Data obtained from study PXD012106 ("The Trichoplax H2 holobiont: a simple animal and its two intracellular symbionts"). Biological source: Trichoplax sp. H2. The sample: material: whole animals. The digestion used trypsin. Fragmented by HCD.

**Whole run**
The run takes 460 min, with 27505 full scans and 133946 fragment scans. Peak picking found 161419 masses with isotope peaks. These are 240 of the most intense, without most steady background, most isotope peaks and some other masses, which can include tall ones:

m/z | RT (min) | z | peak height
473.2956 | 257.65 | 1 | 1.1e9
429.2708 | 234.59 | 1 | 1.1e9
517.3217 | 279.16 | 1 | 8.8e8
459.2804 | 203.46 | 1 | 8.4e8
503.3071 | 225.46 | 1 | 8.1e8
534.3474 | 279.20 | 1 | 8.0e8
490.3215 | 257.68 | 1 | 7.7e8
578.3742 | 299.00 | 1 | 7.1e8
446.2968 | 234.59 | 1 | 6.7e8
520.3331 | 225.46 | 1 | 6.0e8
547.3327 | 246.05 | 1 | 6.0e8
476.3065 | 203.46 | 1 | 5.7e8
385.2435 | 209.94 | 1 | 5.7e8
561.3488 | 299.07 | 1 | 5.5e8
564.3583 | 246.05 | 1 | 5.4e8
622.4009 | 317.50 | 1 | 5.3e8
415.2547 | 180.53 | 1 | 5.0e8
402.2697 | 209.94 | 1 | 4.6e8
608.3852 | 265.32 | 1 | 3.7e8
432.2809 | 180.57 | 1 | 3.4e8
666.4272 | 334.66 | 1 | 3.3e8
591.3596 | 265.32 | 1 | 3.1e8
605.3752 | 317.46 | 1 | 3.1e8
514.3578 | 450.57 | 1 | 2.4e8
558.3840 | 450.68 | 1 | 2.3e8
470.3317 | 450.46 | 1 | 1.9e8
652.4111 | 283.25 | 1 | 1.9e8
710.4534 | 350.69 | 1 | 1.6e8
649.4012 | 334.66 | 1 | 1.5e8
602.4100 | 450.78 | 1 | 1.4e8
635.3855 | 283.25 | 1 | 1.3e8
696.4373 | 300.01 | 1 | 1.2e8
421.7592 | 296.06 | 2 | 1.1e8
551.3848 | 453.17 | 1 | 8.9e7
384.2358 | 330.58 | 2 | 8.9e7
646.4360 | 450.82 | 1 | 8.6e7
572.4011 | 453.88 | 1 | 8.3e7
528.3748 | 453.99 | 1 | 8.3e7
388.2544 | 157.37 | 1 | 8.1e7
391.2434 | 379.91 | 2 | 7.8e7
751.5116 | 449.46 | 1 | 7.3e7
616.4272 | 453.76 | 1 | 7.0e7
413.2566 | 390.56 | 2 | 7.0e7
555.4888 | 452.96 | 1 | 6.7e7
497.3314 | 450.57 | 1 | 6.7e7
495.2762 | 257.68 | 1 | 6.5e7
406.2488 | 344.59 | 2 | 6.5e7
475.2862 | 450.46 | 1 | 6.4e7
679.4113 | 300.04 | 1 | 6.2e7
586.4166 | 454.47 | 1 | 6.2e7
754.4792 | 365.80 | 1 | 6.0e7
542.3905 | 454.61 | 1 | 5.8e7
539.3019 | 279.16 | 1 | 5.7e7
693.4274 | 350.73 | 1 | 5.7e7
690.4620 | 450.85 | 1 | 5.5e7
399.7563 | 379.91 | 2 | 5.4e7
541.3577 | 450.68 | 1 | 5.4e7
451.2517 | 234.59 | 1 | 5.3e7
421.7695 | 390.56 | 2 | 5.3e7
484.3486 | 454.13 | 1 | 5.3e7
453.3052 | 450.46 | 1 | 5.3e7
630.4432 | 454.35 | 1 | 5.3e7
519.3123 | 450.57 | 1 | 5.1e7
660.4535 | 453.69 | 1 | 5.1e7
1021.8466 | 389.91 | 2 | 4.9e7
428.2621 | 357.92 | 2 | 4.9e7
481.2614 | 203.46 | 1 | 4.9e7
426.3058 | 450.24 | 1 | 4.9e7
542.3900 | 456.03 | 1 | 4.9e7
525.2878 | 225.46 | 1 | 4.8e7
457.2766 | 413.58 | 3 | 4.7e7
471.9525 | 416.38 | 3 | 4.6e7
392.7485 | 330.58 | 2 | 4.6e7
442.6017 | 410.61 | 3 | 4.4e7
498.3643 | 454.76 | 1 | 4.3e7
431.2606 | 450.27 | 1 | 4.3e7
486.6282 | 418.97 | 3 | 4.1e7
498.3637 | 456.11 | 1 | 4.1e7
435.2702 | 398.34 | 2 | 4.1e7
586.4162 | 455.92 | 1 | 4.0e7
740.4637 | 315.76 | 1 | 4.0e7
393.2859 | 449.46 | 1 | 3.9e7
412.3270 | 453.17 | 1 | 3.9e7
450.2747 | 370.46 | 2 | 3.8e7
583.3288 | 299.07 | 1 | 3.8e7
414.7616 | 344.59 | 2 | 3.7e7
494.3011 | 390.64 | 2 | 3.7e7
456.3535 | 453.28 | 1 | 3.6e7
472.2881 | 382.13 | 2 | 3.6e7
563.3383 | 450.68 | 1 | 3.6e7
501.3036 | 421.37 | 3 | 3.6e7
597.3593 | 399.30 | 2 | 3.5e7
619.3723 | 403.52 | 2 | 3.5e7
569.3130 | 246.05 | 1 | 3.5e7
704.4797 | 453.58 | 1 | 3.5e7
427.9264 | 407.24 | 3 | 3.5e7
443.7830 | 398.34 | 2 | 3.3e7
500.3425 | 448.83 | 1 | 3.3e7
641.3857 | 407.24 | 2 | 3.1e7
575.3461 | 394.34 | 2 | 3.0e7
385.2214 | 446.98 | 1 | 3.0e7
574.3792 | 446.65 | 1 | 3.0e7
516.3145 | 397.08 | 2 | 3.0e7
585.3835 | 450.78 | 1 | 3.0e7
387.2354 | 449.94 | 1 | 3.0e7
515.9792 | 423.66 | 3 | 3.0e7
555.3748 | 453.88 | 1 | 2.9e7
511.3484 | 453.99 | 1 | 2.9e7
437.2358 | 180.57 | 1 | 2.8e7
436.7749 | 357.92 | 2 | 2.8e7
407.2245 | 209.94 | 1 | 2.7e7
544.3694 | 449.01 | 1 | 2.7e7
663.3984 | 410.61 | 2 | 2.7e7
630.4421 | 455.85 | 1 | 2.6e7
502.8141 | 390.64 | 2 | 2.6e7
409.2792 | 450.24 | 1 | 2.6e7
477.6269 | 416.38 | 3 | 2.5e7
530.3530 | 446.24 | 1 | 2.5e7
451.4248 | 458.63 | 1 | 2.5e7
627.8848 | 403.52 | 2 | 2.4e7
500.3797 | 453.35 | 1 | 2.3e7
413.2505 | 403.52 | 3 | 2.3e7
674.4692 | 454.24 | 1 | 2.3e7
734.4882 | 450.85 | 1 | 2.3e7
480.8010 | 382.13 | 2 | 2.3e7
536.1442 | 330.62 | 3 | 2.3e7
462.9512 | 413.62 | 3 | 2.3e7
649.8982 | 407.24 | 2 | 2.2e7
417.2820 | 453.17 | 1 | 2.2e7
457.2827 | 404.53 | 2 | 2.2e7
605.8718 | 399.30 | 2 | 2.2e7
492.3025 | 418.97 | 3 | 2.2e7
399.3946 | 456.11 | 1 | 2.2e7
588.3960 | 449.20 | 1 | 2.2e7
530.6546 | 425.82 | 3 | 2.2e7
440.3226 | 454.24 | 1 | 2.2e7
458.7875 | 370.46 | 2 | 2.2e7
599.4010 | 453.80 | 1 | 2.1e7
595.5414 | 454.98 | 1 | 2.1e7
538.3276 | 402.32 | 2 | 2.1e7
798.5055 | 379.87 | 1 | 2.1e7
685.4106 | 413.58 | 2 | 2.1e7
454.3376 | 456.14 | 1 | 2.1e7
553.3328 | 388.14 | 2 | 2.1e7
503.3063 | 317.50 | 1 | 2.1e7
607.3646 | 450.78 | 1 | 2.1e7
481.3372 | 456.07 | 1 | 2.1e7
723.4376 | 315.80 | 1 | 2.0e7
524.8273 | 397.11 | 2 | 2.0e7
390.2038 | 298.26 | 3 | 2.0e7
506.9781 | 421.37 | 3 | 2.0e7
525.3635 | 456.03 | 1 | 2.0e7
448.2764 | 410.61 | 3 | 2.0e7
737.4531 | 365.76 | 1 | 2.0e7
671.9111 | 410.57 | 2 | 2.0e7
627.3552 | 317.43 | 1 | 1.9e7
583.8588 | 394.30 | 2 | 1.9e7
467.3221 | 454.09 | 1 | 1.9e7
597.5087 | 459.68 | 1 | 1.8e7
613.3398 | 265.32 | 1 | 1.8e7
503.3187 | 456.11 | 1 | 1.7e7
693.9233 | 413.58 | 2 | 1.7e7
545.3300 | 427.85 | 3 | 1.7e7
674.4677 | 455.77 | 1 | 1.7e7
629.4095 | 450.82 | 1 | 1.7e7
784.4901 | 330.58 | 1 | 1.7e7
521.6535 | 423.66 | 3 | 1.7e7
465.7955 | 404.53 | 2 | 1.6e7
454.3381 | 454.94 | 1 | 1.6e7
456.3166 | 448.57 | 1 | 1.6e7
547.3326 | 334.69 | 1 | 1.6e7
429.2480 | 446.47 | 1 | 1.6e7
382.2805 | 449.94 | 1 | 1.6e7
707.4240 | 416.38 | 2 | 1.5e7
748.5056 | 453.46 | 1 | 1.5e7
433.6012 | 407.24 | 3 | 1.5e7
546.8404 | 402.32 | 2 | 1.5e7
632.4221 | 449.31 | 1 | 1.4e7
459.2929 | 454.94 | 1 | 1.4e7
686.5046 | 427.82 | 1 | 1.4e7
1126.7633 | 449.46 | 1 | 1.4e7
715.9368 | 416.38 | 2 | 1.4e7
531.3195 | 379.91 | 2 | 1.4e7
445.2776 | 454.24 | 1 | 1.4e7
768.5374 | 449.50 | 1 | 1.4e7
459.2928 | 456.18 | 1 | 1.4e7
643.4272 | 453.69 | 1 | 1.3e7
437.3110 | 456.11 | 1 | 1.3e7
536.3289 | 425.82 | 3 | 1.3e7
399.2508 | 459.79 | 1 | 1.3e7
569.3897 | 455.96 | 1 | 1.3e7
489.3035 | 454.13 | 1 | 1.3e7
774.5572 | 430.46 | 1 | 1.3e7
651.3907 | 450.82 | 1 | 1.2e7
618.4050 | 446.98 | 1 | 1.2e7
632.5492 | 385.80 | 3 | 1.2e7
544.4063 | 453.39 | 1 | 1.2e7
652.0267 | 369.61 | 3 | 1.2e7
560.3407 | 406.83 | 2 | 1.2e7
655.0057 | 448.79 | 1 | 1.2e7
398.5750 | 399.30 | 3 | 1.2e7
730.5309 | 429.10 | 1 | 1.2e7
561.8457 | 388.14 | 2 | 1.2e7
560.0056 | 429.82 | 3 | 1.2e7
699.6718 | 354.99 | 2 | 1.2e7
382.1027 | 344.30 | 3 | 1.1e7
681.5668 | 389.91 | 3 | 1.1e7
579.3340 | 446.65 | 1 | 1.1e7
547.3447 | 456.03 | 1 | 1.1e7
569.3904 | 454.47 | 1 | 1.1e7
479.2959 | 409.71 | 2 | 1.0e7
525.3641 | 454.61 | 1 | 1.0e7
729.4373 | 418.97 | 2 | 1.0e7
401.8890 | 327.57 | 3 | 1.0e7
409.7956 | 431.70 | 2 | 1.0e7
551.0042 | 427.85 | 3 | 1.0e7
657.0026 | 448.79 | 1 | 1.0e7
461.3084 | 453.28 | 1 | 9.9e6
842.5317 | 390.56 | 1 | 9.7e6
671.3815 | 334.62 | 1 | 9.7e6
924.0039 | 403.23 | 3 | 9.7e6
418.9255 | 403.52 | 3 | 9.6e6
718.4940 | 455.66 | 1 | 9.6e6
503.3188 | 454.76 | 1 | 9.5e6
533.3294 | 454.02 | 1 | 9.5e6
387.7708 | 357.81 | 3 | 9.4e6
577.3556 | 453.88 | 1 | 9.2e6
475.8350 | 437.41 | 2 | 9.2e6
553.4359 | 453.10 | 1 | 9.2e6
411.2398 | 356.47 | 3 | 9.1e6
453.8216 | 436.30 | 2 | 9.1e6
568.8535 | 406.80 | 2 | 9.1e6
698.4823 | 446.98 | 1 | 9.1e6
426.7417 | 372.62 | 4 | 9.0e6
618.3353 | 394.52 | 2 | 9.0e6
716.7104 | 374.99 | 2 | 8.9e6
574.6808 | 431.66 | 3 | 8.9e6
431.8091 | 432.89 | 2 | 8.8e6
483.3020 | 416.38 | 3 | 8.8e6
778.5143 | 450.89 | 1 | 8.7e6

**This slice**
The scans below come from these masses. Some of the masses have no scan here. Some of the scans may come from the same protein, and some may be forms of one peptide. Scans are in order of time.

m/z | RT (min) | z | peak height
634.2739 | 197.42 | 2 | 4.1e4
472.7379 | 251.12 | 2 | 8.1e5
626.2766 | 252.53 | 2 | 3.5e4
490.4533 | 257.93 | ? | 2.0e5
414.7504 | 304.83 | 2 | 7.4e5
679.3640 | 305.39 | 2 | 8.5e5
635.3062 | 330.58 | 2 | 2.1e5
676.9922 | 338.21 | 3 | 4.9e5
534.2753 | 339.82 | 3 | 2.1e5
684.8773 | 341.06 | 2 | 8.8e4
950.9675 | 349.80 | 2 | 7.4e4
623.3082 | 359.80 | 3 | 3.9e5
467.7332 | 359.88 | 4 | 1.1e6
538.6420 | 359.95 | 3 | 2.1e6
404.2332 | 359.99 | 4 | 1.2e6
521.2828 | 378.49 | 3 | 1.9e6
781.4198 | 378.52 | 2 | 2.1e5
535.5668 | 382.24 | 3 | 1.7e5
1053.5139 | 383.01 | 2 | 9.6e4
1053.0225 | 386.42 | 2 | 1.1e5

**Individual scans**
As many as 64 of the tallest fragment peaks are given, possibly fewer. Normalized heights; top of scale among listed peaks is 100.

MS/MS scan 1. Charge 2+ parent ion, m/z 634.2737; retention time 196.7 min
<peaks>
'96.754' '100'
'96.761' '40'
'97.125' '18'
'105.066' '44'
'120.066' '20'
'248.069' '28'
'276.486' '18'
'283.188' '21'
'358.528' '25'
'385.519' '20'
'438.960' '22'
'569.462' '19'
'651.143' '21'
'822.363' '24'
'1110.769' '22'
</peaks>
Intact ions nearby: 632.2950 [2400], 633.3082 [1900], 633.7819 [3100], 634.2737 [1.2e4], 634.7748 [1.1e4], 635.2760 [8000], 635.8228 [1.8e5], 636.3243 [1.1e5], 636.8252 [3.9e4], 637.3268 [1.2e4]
Interpretation: SC(cam)PTTNM(ox)DGIR 0.60; alternatively another sequence or form 0.40
Identified fragments:
248.069,b(2)
822.363,y(7)

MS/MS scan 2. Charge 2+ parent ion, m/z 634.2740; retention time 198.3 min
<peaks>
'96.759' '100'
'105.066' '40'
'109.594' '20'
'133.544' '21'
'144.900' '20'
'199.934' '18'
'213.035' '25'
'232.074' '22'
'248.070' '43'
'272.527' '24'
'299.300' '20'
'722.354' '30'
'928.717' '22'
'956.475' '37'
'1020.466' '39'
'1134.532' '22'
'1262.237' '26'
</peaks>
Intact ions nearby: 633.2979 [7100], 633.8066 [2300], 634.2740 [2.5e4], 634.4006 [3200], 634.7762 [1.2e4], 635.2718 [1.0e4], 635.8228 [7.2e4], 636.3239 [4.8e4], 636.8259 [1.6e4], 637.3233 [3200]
Interpretation: SC(cam)PTTNM(ox)DGIR 0.60; alternatively another sequence or form 0.40
Identified fragments:
248.070,b(2)
956.475,y(9)-64
1020.466,y(9)

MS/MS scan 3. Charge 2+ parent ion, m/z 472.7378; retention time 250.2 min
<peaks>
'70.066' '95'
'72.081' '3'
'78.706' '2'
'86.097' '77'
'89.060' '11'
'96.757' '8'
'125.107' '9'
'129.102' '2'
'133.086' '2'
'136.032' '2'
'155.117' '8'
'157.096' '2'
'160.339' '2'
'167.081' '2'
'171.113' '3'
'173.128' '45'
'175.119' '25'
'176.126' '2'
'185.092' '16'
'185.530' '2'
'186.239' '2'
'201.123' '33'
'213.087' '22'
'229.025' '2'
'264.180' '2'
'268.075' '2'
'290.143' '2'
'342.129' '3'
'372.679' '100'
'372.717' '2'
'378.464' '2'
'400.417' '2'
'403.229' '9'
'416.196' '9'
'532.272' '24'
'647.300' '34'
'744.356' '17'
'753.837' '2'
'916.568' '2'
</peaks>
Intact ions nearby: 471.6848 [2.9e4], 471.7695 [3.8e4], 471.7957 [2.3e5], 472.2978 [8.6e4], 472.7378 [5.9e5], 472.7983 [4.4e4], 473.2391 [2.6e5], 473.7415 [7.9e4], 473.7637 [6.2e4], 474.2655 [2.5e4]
Interpretation: LSPDEIDR 0.99
Identified fragments:
70.066,imm P
86.097,imm L/I
157.096,SP-28 internal
167.081,SP-18 internal
173.128,a(2)
175.119,y(1)
185.092,SP internal
201.123,b(2)
213.087,PD internal
290.143,y(2)
342.129,PDE internal
372.679,y(6)^2
403.229,y(3)
416.196,y(7)^2
532.272,y(4)
647.300,y(5)
744.356,y(6)

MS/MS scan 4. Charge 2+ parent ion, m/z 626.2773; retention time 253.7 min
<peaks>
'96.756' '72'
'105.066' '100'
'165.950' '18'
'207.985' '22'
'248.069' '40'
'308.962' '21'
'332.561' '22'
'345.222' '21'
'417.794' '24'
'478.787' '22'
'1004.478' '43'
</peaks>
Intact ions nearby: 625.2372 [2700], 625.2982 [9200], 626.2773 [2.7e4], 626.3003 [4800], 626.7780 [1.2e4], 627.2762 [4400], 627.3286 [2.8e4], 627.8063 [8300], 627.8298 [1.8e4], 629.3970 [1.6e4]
Interpretation: SC(cam)PTTNMDGIR 0.60; alternatively another sequence or form 0.40
Identified fragments:
248.069,b(2)
345.222,y(3)
1004.478,y(9)

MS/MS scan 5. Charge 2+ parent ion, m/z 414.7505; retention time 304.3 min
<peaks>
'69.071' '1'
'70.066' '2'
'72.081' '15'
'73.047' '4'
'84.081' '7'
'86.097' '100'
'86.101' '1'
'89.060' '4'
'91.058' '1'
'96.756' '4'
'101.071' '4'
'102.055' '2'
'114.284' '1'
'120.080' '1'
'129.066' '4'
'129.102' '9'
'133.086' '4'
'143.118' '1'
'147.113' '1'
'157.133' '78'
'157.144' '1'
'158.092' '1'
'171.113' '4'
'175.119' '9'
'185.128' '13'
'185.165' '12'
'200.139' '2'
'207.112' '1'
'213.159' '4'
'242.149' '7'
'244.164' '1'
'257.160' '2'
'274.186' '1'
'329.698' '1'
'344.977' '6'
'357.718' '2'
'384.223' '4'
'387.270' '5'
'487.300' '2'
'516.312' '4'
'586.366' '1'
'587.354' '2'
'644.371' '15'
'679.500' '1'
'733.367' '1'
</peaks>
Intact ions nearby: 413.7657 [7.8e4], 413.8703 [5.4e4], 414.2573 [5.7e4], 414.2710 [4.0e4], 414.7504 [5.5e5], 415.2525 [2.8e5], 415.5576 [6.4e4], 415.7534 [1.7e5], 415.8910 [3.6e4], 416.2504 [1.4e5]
Interpretation: ALGAEIVR 0.90
Identified fragments:
72.081,imm V
86.097,imm L/I
101.071,GA-28 internal
102.055,imm E
129.066,GA internal
143.118,LG-28 internal
157.133,a(2)
158.092,y(1)-17
171.113,LG internal
175.119,y(1)
185.128,b(2)
185.165,IV-28 internal
213.159,IV internal
242.149,b(3)
257.160,y(2)-17
274.186,y(2)
387.270,y(3)
516.312,y(4)
587.354,y(5)
644.371,y(6)

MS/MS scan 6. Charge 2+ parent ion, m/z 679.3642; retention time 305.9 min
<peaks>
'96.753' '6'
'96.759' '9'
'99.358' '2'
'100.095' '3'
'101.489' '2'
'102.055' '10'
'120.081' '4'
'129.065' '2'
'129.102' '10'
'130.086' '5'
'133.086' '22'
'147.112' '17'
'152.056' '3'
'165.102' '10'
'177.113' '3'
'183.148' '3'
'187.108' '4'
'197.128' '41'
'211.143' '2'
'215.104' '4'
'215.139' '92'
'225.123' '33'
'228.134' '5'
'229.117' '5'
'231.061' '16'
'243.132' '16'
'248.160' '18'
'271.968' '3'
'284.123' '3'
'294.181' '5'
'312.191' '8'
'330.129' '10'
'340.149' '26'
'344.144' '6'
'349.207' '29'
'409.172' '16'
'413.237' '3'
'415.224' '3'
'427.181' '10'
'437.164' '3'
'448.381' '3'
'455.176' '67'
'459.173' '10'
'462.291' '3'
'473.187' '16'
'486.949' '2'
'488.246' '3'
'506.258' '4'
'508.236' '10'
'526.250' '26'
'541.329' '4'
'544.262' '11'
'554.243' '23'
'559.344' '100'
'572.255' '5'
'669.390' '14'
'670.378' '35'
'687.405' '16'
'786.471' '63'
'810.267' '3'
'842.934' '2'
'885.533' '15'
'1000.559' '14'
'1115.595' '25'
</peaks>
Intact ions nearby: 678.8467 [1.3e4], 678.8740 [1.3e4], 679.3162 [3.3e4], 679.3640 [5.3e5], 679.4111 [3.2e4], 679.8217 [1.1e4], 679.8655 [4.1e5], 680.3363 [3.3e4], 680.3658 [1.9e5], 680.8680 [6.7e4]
Interpretation: ELDDVVQPITTK 0.99
Identified fragments:
102.055,a(1)
129.102,y(1)-18
130.086,y(1)-17
147.112,y(1)
183.148,PI-28 internal
187.108,DV-28 internal
211.143,PI internal
215.104,DV internal
215.139,a(2)
225.123,b(2)-18
228.134,VQ internal
229.117,LD internal
231.061,DD internal
243.132,b(2)
248.160,y(2)
294.181,PIT-18 internal
312.191,PIT internal
330.129,DDV internal
340.149,b(3)-18
344.144,LDD internal
349.207,y(3)
413.237,PITT internal
455.176,b(4)-18
462.291,y(4)
473.187,b(4)
541.329,y(5)-18
544.262,a(5)
554.243,b(5)-18
559.344,y(5)
572.255,b(5)
669.390,y(6)-18
670.378,y(6)-17
687.405,y(6)
786.471,y(7)
885.533,y(8)
1000.559,y(9)
1115.595,y(10)

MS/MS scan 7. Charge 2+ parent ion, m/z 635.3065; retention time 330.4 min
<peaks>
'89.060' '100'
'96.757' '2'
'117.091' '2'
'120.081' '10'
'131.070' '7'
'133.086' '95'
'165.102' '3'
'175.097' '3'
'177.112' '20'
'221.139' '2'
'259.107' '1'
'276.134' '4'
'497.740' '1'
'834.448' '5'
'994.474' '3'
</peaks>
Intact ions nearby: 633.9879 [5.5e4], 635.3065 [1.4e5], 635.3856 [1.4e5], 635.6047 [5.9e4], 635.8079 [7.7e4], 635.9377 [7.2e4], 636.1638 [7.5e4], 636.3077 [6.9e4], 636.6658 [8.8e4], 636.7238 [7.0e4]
Interpretation: FQC(cam)PSFSQIR 0.60; alternatively another sequence or form 0.40
Identified fragments:
120.081,imm F
259.107,b(2)-17
276.134,b(2)
497.740,y(8)^2
834.448,y(7)
994.474,y(8)

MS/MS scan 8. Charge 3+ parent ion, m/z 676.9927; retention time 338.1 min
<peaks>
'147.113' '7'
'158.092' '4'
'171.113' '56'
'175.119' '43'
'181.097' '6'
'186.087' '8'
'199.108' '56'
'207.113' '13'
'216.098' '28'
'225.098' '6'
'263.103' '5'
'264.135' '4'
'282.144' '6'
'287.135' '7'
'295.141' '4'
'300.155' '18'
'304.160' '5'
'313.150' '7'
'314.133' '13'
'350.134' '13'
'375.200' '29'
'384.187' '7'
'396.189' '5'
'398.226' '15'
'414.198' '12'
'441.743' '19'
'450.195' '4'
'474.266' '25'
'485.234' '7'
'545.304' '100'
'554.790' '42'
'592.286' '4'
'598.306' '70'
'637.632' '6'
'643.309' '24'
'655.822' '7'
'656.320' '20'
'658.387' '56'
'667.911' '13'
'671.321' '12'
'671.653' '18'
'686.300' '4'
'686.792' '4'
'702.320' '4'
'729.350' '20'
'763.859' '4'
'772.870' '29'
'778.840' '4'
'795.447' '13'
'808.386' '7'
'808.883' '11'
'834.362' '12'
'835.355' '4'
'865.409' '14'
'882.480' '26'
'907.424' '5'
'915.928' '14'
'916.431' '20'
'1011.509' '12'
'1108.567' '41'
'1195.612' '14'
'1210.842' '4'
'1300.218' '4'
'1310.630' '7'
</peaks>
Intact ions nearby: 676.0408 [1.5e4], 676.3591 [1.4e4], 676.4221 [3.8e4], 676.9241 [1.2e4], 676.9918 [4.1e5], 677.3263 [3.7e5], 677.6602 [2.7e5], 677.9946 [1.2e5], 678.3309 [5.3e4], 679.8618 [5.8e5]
Interpretation: TPTNASFDSPESHIAVAER 0.99
Identified fragments:
158.092,y(1)-17
171.113,a(2)
175.119,y(1)
181.097,b(2)-18
186.087,NA internal
199.108,b(2)
216.098,TN internal
225.098,SH internal
263.103,FD internal
282.144,b(3)-18
287.135,y(2)-17
295.141,PTN-18 internal
300.155,b(3)
304.160,y(2)
313.150,PTN internal
314.133,SPE internal
350.134,SFD internal
375.200,y(3)
384.187,PTNA internal
396.189,b(4)-18
398.226,y(7)^2
414.198,b(4)
441.743,y(8)^2
474.266,y(4)
485.234,b(5)
545.304,y(5)
554.790,y(10)^2
598.306,y(11)^2
643.309,y(18)^3
655.822,y(12)^2
658.387,y(6)
671.321,precursor-17^3
671.653,precursor-17^3 M+1
729.350,y(13)^2
763.859,y(14)-18^2
772.870,y(14)^2
795.447,y(7)
808.386,y(15)^2
808.883,y(15)^2 M+1
834.362,b(8)
865.409,y(16)^2
882.480,y(8)
907.424,y(17)-17^2
915.928,y(17)^2
916.431,y(17)^2 M+1
1108.567,y(10)
1195.612,y(11)
1310.630,y(12)

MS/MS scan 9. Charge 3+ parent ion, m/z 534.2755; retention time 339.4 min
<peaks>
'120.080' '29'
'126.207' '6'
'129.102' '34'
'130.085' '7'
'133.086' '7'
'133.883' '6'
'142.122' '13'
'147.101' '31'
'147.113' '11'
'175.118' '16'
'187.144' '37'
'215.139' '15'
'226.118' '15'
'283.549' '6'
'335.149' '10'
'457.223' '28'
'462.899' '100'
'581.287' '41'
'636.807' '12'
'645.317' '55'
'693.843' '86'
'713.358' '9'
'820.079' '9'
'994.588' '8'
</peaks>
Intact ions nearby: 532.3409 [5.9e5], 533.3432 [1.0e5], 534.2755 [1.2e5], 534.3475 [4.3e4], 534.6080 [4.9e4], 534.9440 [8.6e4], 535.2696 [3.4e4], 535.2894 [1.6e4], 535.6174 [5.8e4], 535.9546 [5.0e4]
Interpretation: LTPQEEAVLREC(cam)R 0.90
Identified fragments:
175.118,y(1)
187.144,a(2)
215.139,b(2)
226.118,PQ internal
335.149,y(2)
462.899,y(11)^3
581.287,y(9)^2
636.807,y(10)-17^2
645.317,y(10)^2
693.843,y(11)^2

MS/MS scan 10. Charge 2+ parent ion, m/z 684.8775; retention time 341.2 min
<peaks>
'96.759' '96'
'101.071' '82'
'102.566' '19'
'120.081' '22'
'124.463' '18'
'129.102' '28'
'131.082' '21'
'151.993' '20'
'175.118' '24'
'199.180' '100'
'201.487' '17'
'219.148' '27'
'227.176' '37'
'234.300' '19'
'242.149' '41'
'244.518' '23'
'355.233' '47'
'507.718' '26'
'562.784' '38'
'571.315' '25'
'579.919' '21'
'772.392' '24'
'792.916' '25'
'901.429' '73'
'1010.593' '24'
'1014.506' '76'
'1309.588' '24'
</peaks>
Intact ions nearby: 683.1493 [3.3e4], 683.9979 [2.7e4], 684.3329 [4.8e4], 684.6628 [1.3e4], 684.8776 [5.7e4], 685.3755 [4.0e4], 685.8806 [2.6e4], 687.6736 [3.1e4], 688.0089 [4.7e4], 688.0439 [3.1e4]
Interpretation: ILQLENSPLADR 0.99
Identified fragments:
101.071,imm Q
175.118,y(1)
199.180,a(2)
227.176,b(2)
242.149,LQ internal
355.233,b(3)
562.784,y(10)-18^2
571.315,y(5)
772.392,y(7)
901.429,y(8)
1014.506,y(9)

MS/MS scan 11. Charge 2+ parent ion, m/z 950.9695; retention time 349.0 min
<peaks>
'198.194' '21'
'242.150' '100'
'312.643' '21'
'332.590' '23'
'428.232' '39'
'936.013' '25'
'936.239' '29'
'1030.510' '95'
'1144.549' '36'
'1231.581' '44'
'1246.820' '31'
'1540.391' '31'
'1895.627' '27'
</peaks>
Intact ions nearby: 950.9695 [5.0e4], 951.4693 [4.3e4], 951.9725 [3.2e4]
Interpretation: IQWLESNPNAETEELK 0.90
Identified fragments:
242.150,b(2)
428.232,b(3)
1030.510,y(9)
1144.549,y(10)
1231.581,y(11)

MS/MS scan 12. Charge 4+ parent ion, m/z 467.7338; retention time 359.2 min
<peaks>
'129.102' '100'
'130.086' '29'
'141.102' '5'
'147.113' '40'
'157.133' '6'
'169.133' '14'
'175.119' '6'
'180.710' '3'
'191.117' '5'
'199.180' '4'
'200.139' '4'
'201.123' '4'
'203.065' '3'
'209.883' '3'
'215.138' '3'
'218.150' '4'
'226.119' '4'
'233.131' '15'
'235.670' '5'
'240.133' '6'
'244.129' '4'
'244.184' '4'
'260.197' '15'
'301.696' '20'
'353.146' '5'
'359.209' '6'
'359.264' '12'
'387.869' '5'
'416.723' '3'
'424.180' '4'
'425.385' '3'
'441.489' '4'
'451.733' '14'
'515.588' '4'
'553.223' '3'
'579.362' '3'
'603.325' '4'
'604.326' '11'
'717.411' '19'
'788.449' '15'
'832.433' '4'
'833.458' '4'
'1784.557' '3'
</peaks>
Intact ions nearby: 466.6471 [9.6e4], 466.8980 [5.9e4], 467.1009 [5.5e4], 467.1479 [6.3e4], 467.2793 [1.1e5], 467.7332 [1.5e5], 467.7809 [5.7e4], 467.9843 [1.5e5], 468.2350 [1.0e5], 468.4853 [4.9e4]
Interpretation: M(ox)INDAEKFADDDKVLK 0.90
Identified fragments:
129.102,y(1)-18
130.086,y(1)-17
147.113,y(1)
233.131,a(2)
235.670,y(4)-17^2
244.184,y(4)^2
260.197,y(2)
301.696,y(5)^2
359.209,y(6)^2
359.264,y(3)
416.723,y(7)^2
451.733,precursor-64^4
717.411,y(6)
832.433,y(7)

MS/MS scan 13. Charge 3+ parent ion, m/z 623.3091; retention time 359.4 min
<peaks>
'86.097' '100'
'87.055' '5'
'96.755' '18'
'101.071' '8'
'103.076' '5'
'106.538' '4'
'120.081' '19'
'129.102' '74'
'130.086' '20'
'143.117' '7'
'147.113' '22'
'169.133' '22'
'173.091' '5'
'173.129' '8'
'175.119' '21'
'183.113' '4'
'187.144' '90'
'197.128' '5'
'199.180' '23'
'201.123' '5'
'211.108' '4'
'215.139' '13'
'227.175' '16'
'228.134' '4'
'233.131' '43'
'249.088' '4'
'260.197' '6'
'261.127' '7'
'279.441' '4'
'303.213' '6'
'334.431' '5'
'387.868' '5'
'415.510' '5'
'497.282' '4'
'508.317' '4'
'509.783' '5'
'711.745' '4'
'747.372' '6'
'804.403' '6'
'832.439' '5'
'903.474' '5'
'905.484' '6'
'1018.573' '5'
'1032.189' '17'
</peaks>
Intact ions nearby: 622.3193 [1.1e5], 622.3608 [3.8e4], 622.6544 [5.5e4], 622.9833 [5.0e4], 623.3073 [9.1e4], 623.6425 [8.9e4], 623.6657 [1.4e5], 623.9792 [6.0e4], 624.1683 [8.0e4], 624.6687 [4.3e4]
Same neutral mass as scan 12, at another charge and at about the same time. The peaks in common include that scan's y(1), y(2) and y(7).
Interpretation: M(ox)INDAEKFADDDKVLK 0.90
Identified fragments:
86.097,imm L/I
87.055,imm N
120.081,imm F
129.102,y(1)-18
130.086,y(1)-17
147.113,y(1)
197.128,b(2)-64
233.131,a(2)
260.197,y(2)
261.127,b(2)
747.372,y(13)^2
804.403,y(14)^2
832.439,y(7)
903.474,y(8)

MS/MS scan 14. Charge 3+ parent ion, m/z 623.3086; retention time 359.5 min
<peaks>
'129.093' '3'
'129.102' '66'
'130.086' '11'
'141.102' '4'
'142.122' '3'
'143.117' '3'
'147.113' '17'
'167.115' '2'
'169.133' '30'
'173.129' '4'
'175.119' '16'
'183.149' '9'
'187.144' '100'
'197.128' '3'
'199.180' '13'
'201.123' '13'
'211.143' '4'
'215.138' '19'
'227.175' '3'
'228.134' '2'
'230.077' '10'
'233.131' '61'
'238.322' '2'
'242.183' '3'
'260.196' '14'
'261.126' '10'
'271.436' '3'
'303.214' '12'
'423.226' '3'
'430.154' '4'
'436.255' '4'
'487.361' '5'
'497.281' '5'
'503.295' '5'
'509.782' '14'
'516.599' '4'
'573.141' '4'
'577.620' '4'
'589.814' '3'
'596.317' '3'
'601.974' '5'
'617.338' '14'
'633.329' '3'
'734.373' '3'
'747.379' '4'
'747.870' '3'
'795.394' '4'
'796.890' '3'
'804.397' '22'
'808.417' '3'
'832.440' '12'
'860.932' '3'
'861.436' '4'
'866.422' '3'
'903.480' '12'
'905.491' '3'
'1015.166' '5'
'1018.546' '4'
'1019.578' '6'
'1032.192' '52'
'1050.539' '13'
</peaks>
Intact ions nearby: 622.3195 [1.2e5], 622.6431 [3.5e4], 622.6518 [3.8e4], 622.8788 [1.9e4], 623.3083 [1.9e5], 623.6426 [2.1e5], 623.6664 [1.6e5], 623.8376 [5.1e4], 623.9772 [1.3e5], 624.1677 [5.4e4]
The same precursor as scan 13 and at about the same time. Recurring here: that scan's b(2), y(1), y(2), y(7), y(8), y(13)^2 and y(14)^2.
Interpretation: M(ox)INDAEKFADDDKVLK 0.99
Identified fragments:
129.102,y(1)-18
130.086,y(1)-17
147.113,y(1)
197.128,b(2)-64
233.131,a(2)
242.183,y(2)-18
260.196,y(2)
261.126,b(2)
430.154,NDAE internal
487.361,y(4)
589.814,y(10)^2
601.974,precursor-64^3
747.379,y(13)^2
795.394,y(14)-18^2
804.397,y(14)^2
832.440,y(7)
860.932,y(15)^2
861.436,y(15)^2 M+1
903.480,y(8)
1050.539,y(9)

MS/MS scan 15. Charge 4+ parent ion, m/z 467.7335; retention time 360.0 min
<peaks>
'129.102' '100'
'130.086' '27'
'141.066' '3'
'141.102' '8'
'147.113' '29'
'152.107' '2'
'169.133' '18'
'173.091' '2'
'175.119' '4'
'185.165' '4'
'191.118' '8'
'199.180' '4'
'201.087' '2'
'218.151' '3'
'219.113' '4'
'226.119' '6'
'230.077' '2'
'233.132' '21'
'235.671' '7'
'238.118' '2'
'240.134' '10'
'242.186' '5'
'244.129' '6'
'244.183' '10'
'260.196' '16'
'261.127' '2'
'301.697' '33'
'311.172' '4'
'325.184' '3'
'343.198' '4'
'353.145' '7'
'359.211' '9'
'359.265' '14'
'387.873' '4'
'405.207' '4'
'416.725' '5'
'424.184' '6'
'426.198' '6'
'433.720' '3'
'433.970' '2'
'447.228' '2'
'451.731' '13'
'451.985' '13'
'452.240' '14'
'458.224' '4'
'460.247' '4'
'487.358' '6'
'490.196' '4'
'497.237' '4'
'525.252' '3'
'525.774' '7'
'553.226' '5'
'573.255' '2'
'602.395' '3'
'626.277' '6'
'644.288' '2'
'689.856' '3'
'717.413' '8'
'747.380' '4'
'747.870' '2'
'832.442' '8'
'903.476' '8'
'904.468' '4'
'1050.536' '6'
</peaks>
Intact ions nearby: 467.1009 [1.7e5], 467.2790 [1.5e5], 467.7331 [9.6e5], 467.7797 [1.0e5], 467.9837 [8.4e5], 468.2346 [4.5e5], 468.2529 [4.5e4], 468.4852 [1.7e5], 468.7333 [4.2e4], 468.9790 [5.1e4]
The same neutral mass as scan 13, at another charge. The peaks in common include that scan's b(2), y(1), y(2), y(7), y(8) and y(13)^2.
Interpretation: M(ox)INDAEKFADDDKVLK 0.99
Identified fragments:
129.102,y(1)-18
130.086,y(1)-17
147.113,y(1)
173.091,AE-28 internal
191.118,FA-28 internal
201.087,AE internal
219.113,FA internal
230.077,ND internal
233.132,a(2)
235.671,y(4)-17^2
242.186,y(2)-18
244.129,DK internal
244.183,y(4)^2
260.196,y(2)
261.127,b(2)
301.697,y(5)^2
311.172,b(3)-64
343.198,DKV internal
359.211,y(6)^2
359.265,y(3)
416.725,y(7)^2
426.198,b(4)-64
451.731,precursor-64^4
451.985,precursor-64^4 M+1
452.240,y(8)^2
458.224,DDKV internal
460.247,y(12)^3
487.358,y(4)
490.196,b(4)
497.237,b(5)-64
525.774,y(9)^2
602.395,y(5)
626.277,b(6)-64
689.856,y(12)^2
717.413,y(6)
747.380,y(13)^2
832.442,y(7)
903.476,y(8)
1050.536,y(9)

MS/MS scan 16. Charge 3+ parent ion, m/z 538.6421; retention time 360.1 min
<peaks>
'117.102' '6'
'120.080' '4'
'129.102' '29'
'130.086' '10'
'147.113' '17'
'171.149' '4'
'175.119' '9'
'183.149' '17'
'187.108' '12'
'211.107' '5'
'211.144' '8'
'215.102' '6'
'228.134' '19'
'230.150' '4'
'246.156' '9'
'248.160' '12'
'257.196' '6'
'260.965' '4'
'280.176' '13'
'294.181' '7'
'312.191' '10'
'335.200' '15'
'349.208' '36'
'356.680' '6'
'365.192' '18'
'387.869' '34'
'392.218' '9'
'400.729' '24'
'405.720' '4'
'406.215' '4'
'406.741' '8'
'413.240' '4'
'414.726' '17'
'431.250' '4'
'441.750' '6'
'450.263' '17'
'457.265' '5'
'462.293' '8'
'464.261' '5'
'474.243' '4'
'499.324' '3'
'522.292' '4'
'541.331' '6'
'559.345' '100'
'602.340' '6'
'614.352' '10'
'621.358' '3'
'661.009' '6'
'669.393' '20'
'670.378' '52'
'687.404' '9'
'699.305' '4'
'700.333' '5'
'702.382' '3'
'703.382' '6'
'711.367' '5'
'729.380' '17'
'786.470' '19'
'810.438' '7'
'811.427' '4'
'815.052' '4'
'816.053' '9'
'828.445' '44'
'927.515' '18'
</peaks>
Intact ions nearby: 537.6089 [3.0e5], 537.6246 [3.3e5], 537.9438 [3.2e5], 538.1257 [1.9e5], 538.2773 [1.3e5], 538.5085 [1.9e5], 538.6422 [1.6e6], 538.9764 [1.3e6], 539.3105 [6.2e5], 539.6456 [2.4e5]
Against scan 6, this peptide measures about 256.19 Da heavier. The peaks in common include scan 6's y(1), y(2), y(3), y(4), y(5), y(6) and y(7). Shifted by that mass: that scan's b(2) to 499.324 (b(4) here), b(4) to 729.380 (b(6) here), b(5) to 828.445 (b(7) here).
Interpretation: KKELDDVVQPITTK 0.99
Identified fragments:
129.102,b(2)^2
130.086,y(1)-17
147.113,y(1)
183.149,PI-28 internal
187.108,DV-28 internal
211.144,PI internal
215.102,DV internal
228.134,VQ internal
230.150,y(2)-18
248.160,y(2)
257.196,b(2)
280.176,y(5)^2
294.181,PIT-18 internal
312.191,PIT internal
335.200,y(6)-18^2
349.208,y(3)
356.680,b(6)-17^2
365.192,b(6)^2
405.720,b(7)-18^2
406.215,b(7)-17^2
413.240,PITT internal
414.726,b(7)^2
462.293,y(4)
464.261,b(8)^2
499.324,b(4)
541.331,y(5)-18
559.345,y(5)
614.352,b(5)
669.393,y(6)-18
670.378,y(6)-17
687.404,y(6)
711.367,b(6)-18
729.380,b(6)
786.470,y(7)
810.438,b(7)-18
811.427,b(7)-17
828.445,b(7)
927.515,b(8)

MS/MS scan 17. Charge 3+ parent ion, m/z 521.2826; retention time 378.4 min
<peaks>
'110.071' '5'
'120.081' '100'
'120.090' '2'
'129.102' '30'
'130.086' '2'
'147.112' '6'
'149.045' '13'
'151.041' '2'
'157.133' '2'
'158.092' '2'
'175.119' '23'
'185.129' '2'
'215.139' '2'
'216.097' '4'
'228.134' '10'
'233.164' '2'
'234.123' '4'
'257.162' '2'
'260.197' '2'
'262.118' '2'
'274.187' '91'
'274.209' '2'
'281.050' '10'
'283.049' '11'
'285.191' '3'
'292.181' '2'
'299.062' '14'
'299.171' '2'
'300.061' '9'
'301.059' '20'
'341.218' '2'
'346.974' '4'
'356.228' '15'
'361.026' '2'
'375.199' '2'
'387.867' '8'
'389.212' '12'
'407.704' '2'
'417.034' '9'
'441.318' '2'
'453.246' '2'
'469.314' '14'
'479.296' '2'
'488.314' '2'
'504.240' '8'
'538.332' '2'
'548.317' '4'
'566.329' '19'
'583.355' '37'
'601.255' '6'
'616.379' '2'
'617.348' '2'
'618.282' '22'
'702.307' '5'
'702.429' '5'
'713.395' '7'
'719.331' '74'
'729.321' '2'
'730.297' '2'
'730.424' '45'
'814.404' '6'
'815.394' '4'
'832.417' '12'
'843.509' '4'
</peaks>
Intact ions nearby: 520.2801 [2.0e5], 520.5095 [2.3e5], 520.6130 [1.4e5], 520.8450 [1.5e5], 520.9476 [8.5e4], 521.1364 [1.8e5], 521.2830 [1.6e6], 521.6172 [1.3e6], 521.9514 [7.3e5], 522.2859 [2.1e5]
Interpretation: KGVAINFLTNDDVR 0.99
Identified fragments:
120.081,imm F
157.133,AI-28 internal
158.092,y(1)-17
175.119,y(1)
185.129,AI internal
215.139,LT internal
216.097,TN internal
228.134,IN internal
234.123,NF-28 internal
257.162,y(2)-17
262.118,NF internal
274.187,y(2)
285.191,b(3)
292.181,b(6)^2
299.171,AIN internal
341.218,GVAI internal
356.228,b(4)
375.199,INF internal
389.212,y(3)
407.704,y(7)-18^2
441.318,a(5)
469.314,b(5)
504.240,y(4)
566.329,b(6)-17
583.355,b(6)
601.255,y(5)-17
618.282,y(5)
702.307,y(6)-17
702.429,a(7)
713.395,b(7)-17
719.331,y(6)
730.424,b(7)
814.404,y(7)-18
815.394,y(7)-17
832.417,y(7)
843.509,b(8)

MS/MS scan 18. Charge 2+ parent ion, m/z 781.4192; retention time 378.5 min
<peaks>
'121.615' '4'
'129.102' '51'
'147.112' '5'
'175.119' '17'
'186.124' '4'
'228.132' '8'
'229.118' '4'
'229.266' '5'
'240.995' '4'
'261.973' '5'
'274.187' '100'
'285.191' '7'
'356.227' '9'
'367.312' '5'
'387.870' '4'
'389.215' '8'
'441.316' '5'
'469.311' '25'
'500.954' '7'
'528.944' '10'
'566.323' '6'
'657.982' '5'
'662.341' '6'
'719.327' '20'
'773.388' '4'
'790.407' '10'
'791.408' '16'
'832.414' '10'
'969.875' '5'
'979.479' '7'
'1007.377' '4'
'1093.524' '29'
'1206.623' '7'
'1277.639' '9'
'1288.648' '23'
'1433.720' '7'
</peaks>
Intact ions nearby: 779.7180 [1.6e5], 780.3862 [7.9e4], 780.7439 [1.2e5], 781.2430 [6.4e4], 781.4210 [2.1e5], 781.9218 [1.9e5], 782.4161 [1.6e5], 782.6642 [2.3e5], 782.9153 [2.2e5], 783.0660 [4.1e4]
Same neutral mass as scan 17, at another charge and at about the same time. Recurring here: that scan's b(3), b(4), b(5), y(1), y(2), y(3), y(6) and y(7).
Interpretation: KGVAINFLTNDDVR 0.99
Identified fragments:
175.119,y(1)
186.124,b(2)
228.132,IN internal
274.187,y(2)
285.191,b(3)
356.227,b(4)
389.215,y(3)
441.316,a(5)
469.311,b(5)
566.323,b(6)-17
719.327,y(6)
832.414,y(7)
979.479,y(8)
1093.524,y(9)
1206.623,y(10)
1277.639,y(11)
1288.648,b(12)
1433.720,y(13)

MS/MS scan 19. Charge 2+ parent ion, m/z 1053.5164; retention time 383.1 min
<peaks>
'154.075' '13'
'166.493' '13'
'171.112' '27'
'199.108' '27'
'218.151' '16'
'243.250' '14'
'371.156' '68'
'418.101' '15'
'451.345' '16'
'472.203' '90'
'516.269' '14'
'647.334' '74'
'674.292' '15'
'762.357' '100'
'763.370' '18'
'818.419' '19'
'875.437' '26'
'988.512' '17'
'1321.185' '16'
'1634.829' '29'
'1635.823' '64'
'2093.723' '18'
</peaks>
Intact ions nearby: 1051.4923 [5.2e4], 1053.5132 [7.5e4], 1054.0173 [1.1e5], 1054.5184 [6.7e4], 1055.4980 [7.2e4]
Interpretation: TPTGDPFSLSDIIN(deam)GESGVAK 0.90
Identified fragments:
171.112,a(2)
199.108,b(2)
218.151,y(2)
371.156,PTGD internal
472.203,b(5)
647.334,y(7)
762.357,y(8)
875.437,y(9)
988.512,y(10)
1634.829,y(16)

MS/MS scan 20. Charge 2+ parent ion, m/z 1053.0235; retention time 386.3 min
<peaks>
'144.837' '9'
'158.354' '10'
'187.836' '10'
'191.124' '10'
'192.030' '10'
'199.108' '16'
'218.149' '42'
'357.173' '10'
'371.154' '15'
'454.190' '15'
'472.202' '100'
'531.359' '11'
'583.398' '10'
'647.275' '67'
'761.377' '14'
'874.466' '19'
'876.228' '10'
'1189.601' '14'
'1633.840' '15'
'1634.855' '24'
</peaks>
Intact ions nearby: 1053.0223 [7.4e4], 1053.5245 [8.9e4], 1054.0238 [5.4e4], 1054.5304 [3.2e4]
Compared with scan 19, the neutral mass is about 0.99 Da lighter. Recurring here: that scan's b(2), b(5) and y(2). Moved by the same mass: scan 19's y(8) to 761.377, y(9) to 874.466, y(16) to 1633.840.
Interpretation: TPTGDPFSLSDIINGESGVAK 0.90
Identified fragments:
199.108,b(2)
218.149,y(2)
357.173,b(4)
371.154,PTGD internal
454.190,b(5)-18
472.202,b(5)
761.377,y(8)
874.466,y(9)
1189.601,y(12)
1633.840,y(16)
1634.855,y(16) M+1

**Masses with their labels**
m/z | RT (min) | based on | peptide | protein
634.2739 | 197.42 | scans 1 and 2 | SC(cam)PTTNM(ox)DGIR (uncertain) | Choline transporter-like protein (B3RP91), if the peptide is right
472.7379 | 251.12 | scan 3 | LSPDEIDR | Endoplasmic reticulum chaperone BIP (B3RNC0)
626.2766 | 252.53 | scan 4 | SC(cam)PTTNMDGIR (uncertain) | Choline transporter-like protein (B3RP91), if the peptide is right
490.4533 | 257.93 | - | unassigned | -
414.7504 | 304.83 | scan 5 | ALGAEIVR | Cystathionine beta-synthase (B3S7J1)
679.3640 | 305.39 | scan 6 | ELDDVVQPITTK | Endoplasmic reticulum chaperone BIP (B3RNC0)
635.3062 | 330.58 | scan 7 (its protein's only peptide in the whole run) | FQC(cam)PSFSQIR (uncertain) | Expressed protein (B3S8E4), if the peptide is right (rests on one peptide)
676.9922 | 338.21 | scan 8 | TPTNASFDSPESHIAVAER | Cystathionine beta-synthase (B3S7J1)
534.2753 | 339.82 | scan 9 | LTPQEEAVLREC(cam)R | OCIA domain-containing protein (B3RKG8)
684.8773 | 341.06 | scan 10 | ILQLENSPLADR | OCIA domain-containing protein (B3RKG8)
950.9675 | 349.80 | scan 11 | IQWLESNPNAETEELK | Endoplasmic reticulum chaperone BIP (B3RNC0)
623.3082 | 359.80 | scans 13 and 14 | M(ox)INDAEKFADDDKVLK | Endoplasmic reticulum chaperone BIP (B3RNC0)
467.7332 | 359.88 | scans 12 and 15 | M(ox)INDAEKFADDDKVLK | Endoplasmic reticulum chaperone BIP (B3RNC0)
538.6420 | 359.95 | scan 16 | KKELDDVVQPITTK | Endoplasmic reticulum chaperone BIP (B3RNC0)
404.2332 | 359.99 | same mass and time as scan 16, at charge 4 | KKELDDVVQPITTK | Endoplasmic reticulum chaperone BIP (B3RNC0)
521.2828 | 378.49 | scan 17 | KGVAINFLTNDDVR | RNA helicase (B3S7L7)
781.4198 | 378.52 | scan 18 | KGVAINFLTNDDVR | RNA helicase (B3S7L7)
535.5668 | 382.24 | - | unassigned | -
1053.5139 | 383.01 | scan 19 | TPTGDPFSLSDIIN(deam)GESGVAK | Choline transporter-like protein (B3RP91)
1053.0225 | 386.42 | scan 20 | TPTGDPFSLSDIINGESGVAK | Choline transporter-like protein (B3RP91)

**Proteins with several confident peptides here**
- Scans 3, 6, 11, 12, 13, 14, 15 and 16: 5 peptides of Endoplasmic reticulum chaperone BIP (TRIADDRAFT_63625, B3RNC0, Trichoplax adhaerens). These scans cover residues 534-557, 603-618 and 621-634 of its 666 residues.
- Scans 5 and 8: 2 peptides of Cystathionine beta-synthase (TRIADDRAFT_30632, B3S7J1, Trichoplax adhaerens). These scans cover residues 152-178 of its 522 residues.
- Scans 9 and 10: 2 peptides of OCIA domain-containing protein (TRIADDRAFT_51675, B3RKG8, Trichoplax adhaerens). These scans cover residues 30-42 and 102-113 of its 275 residues.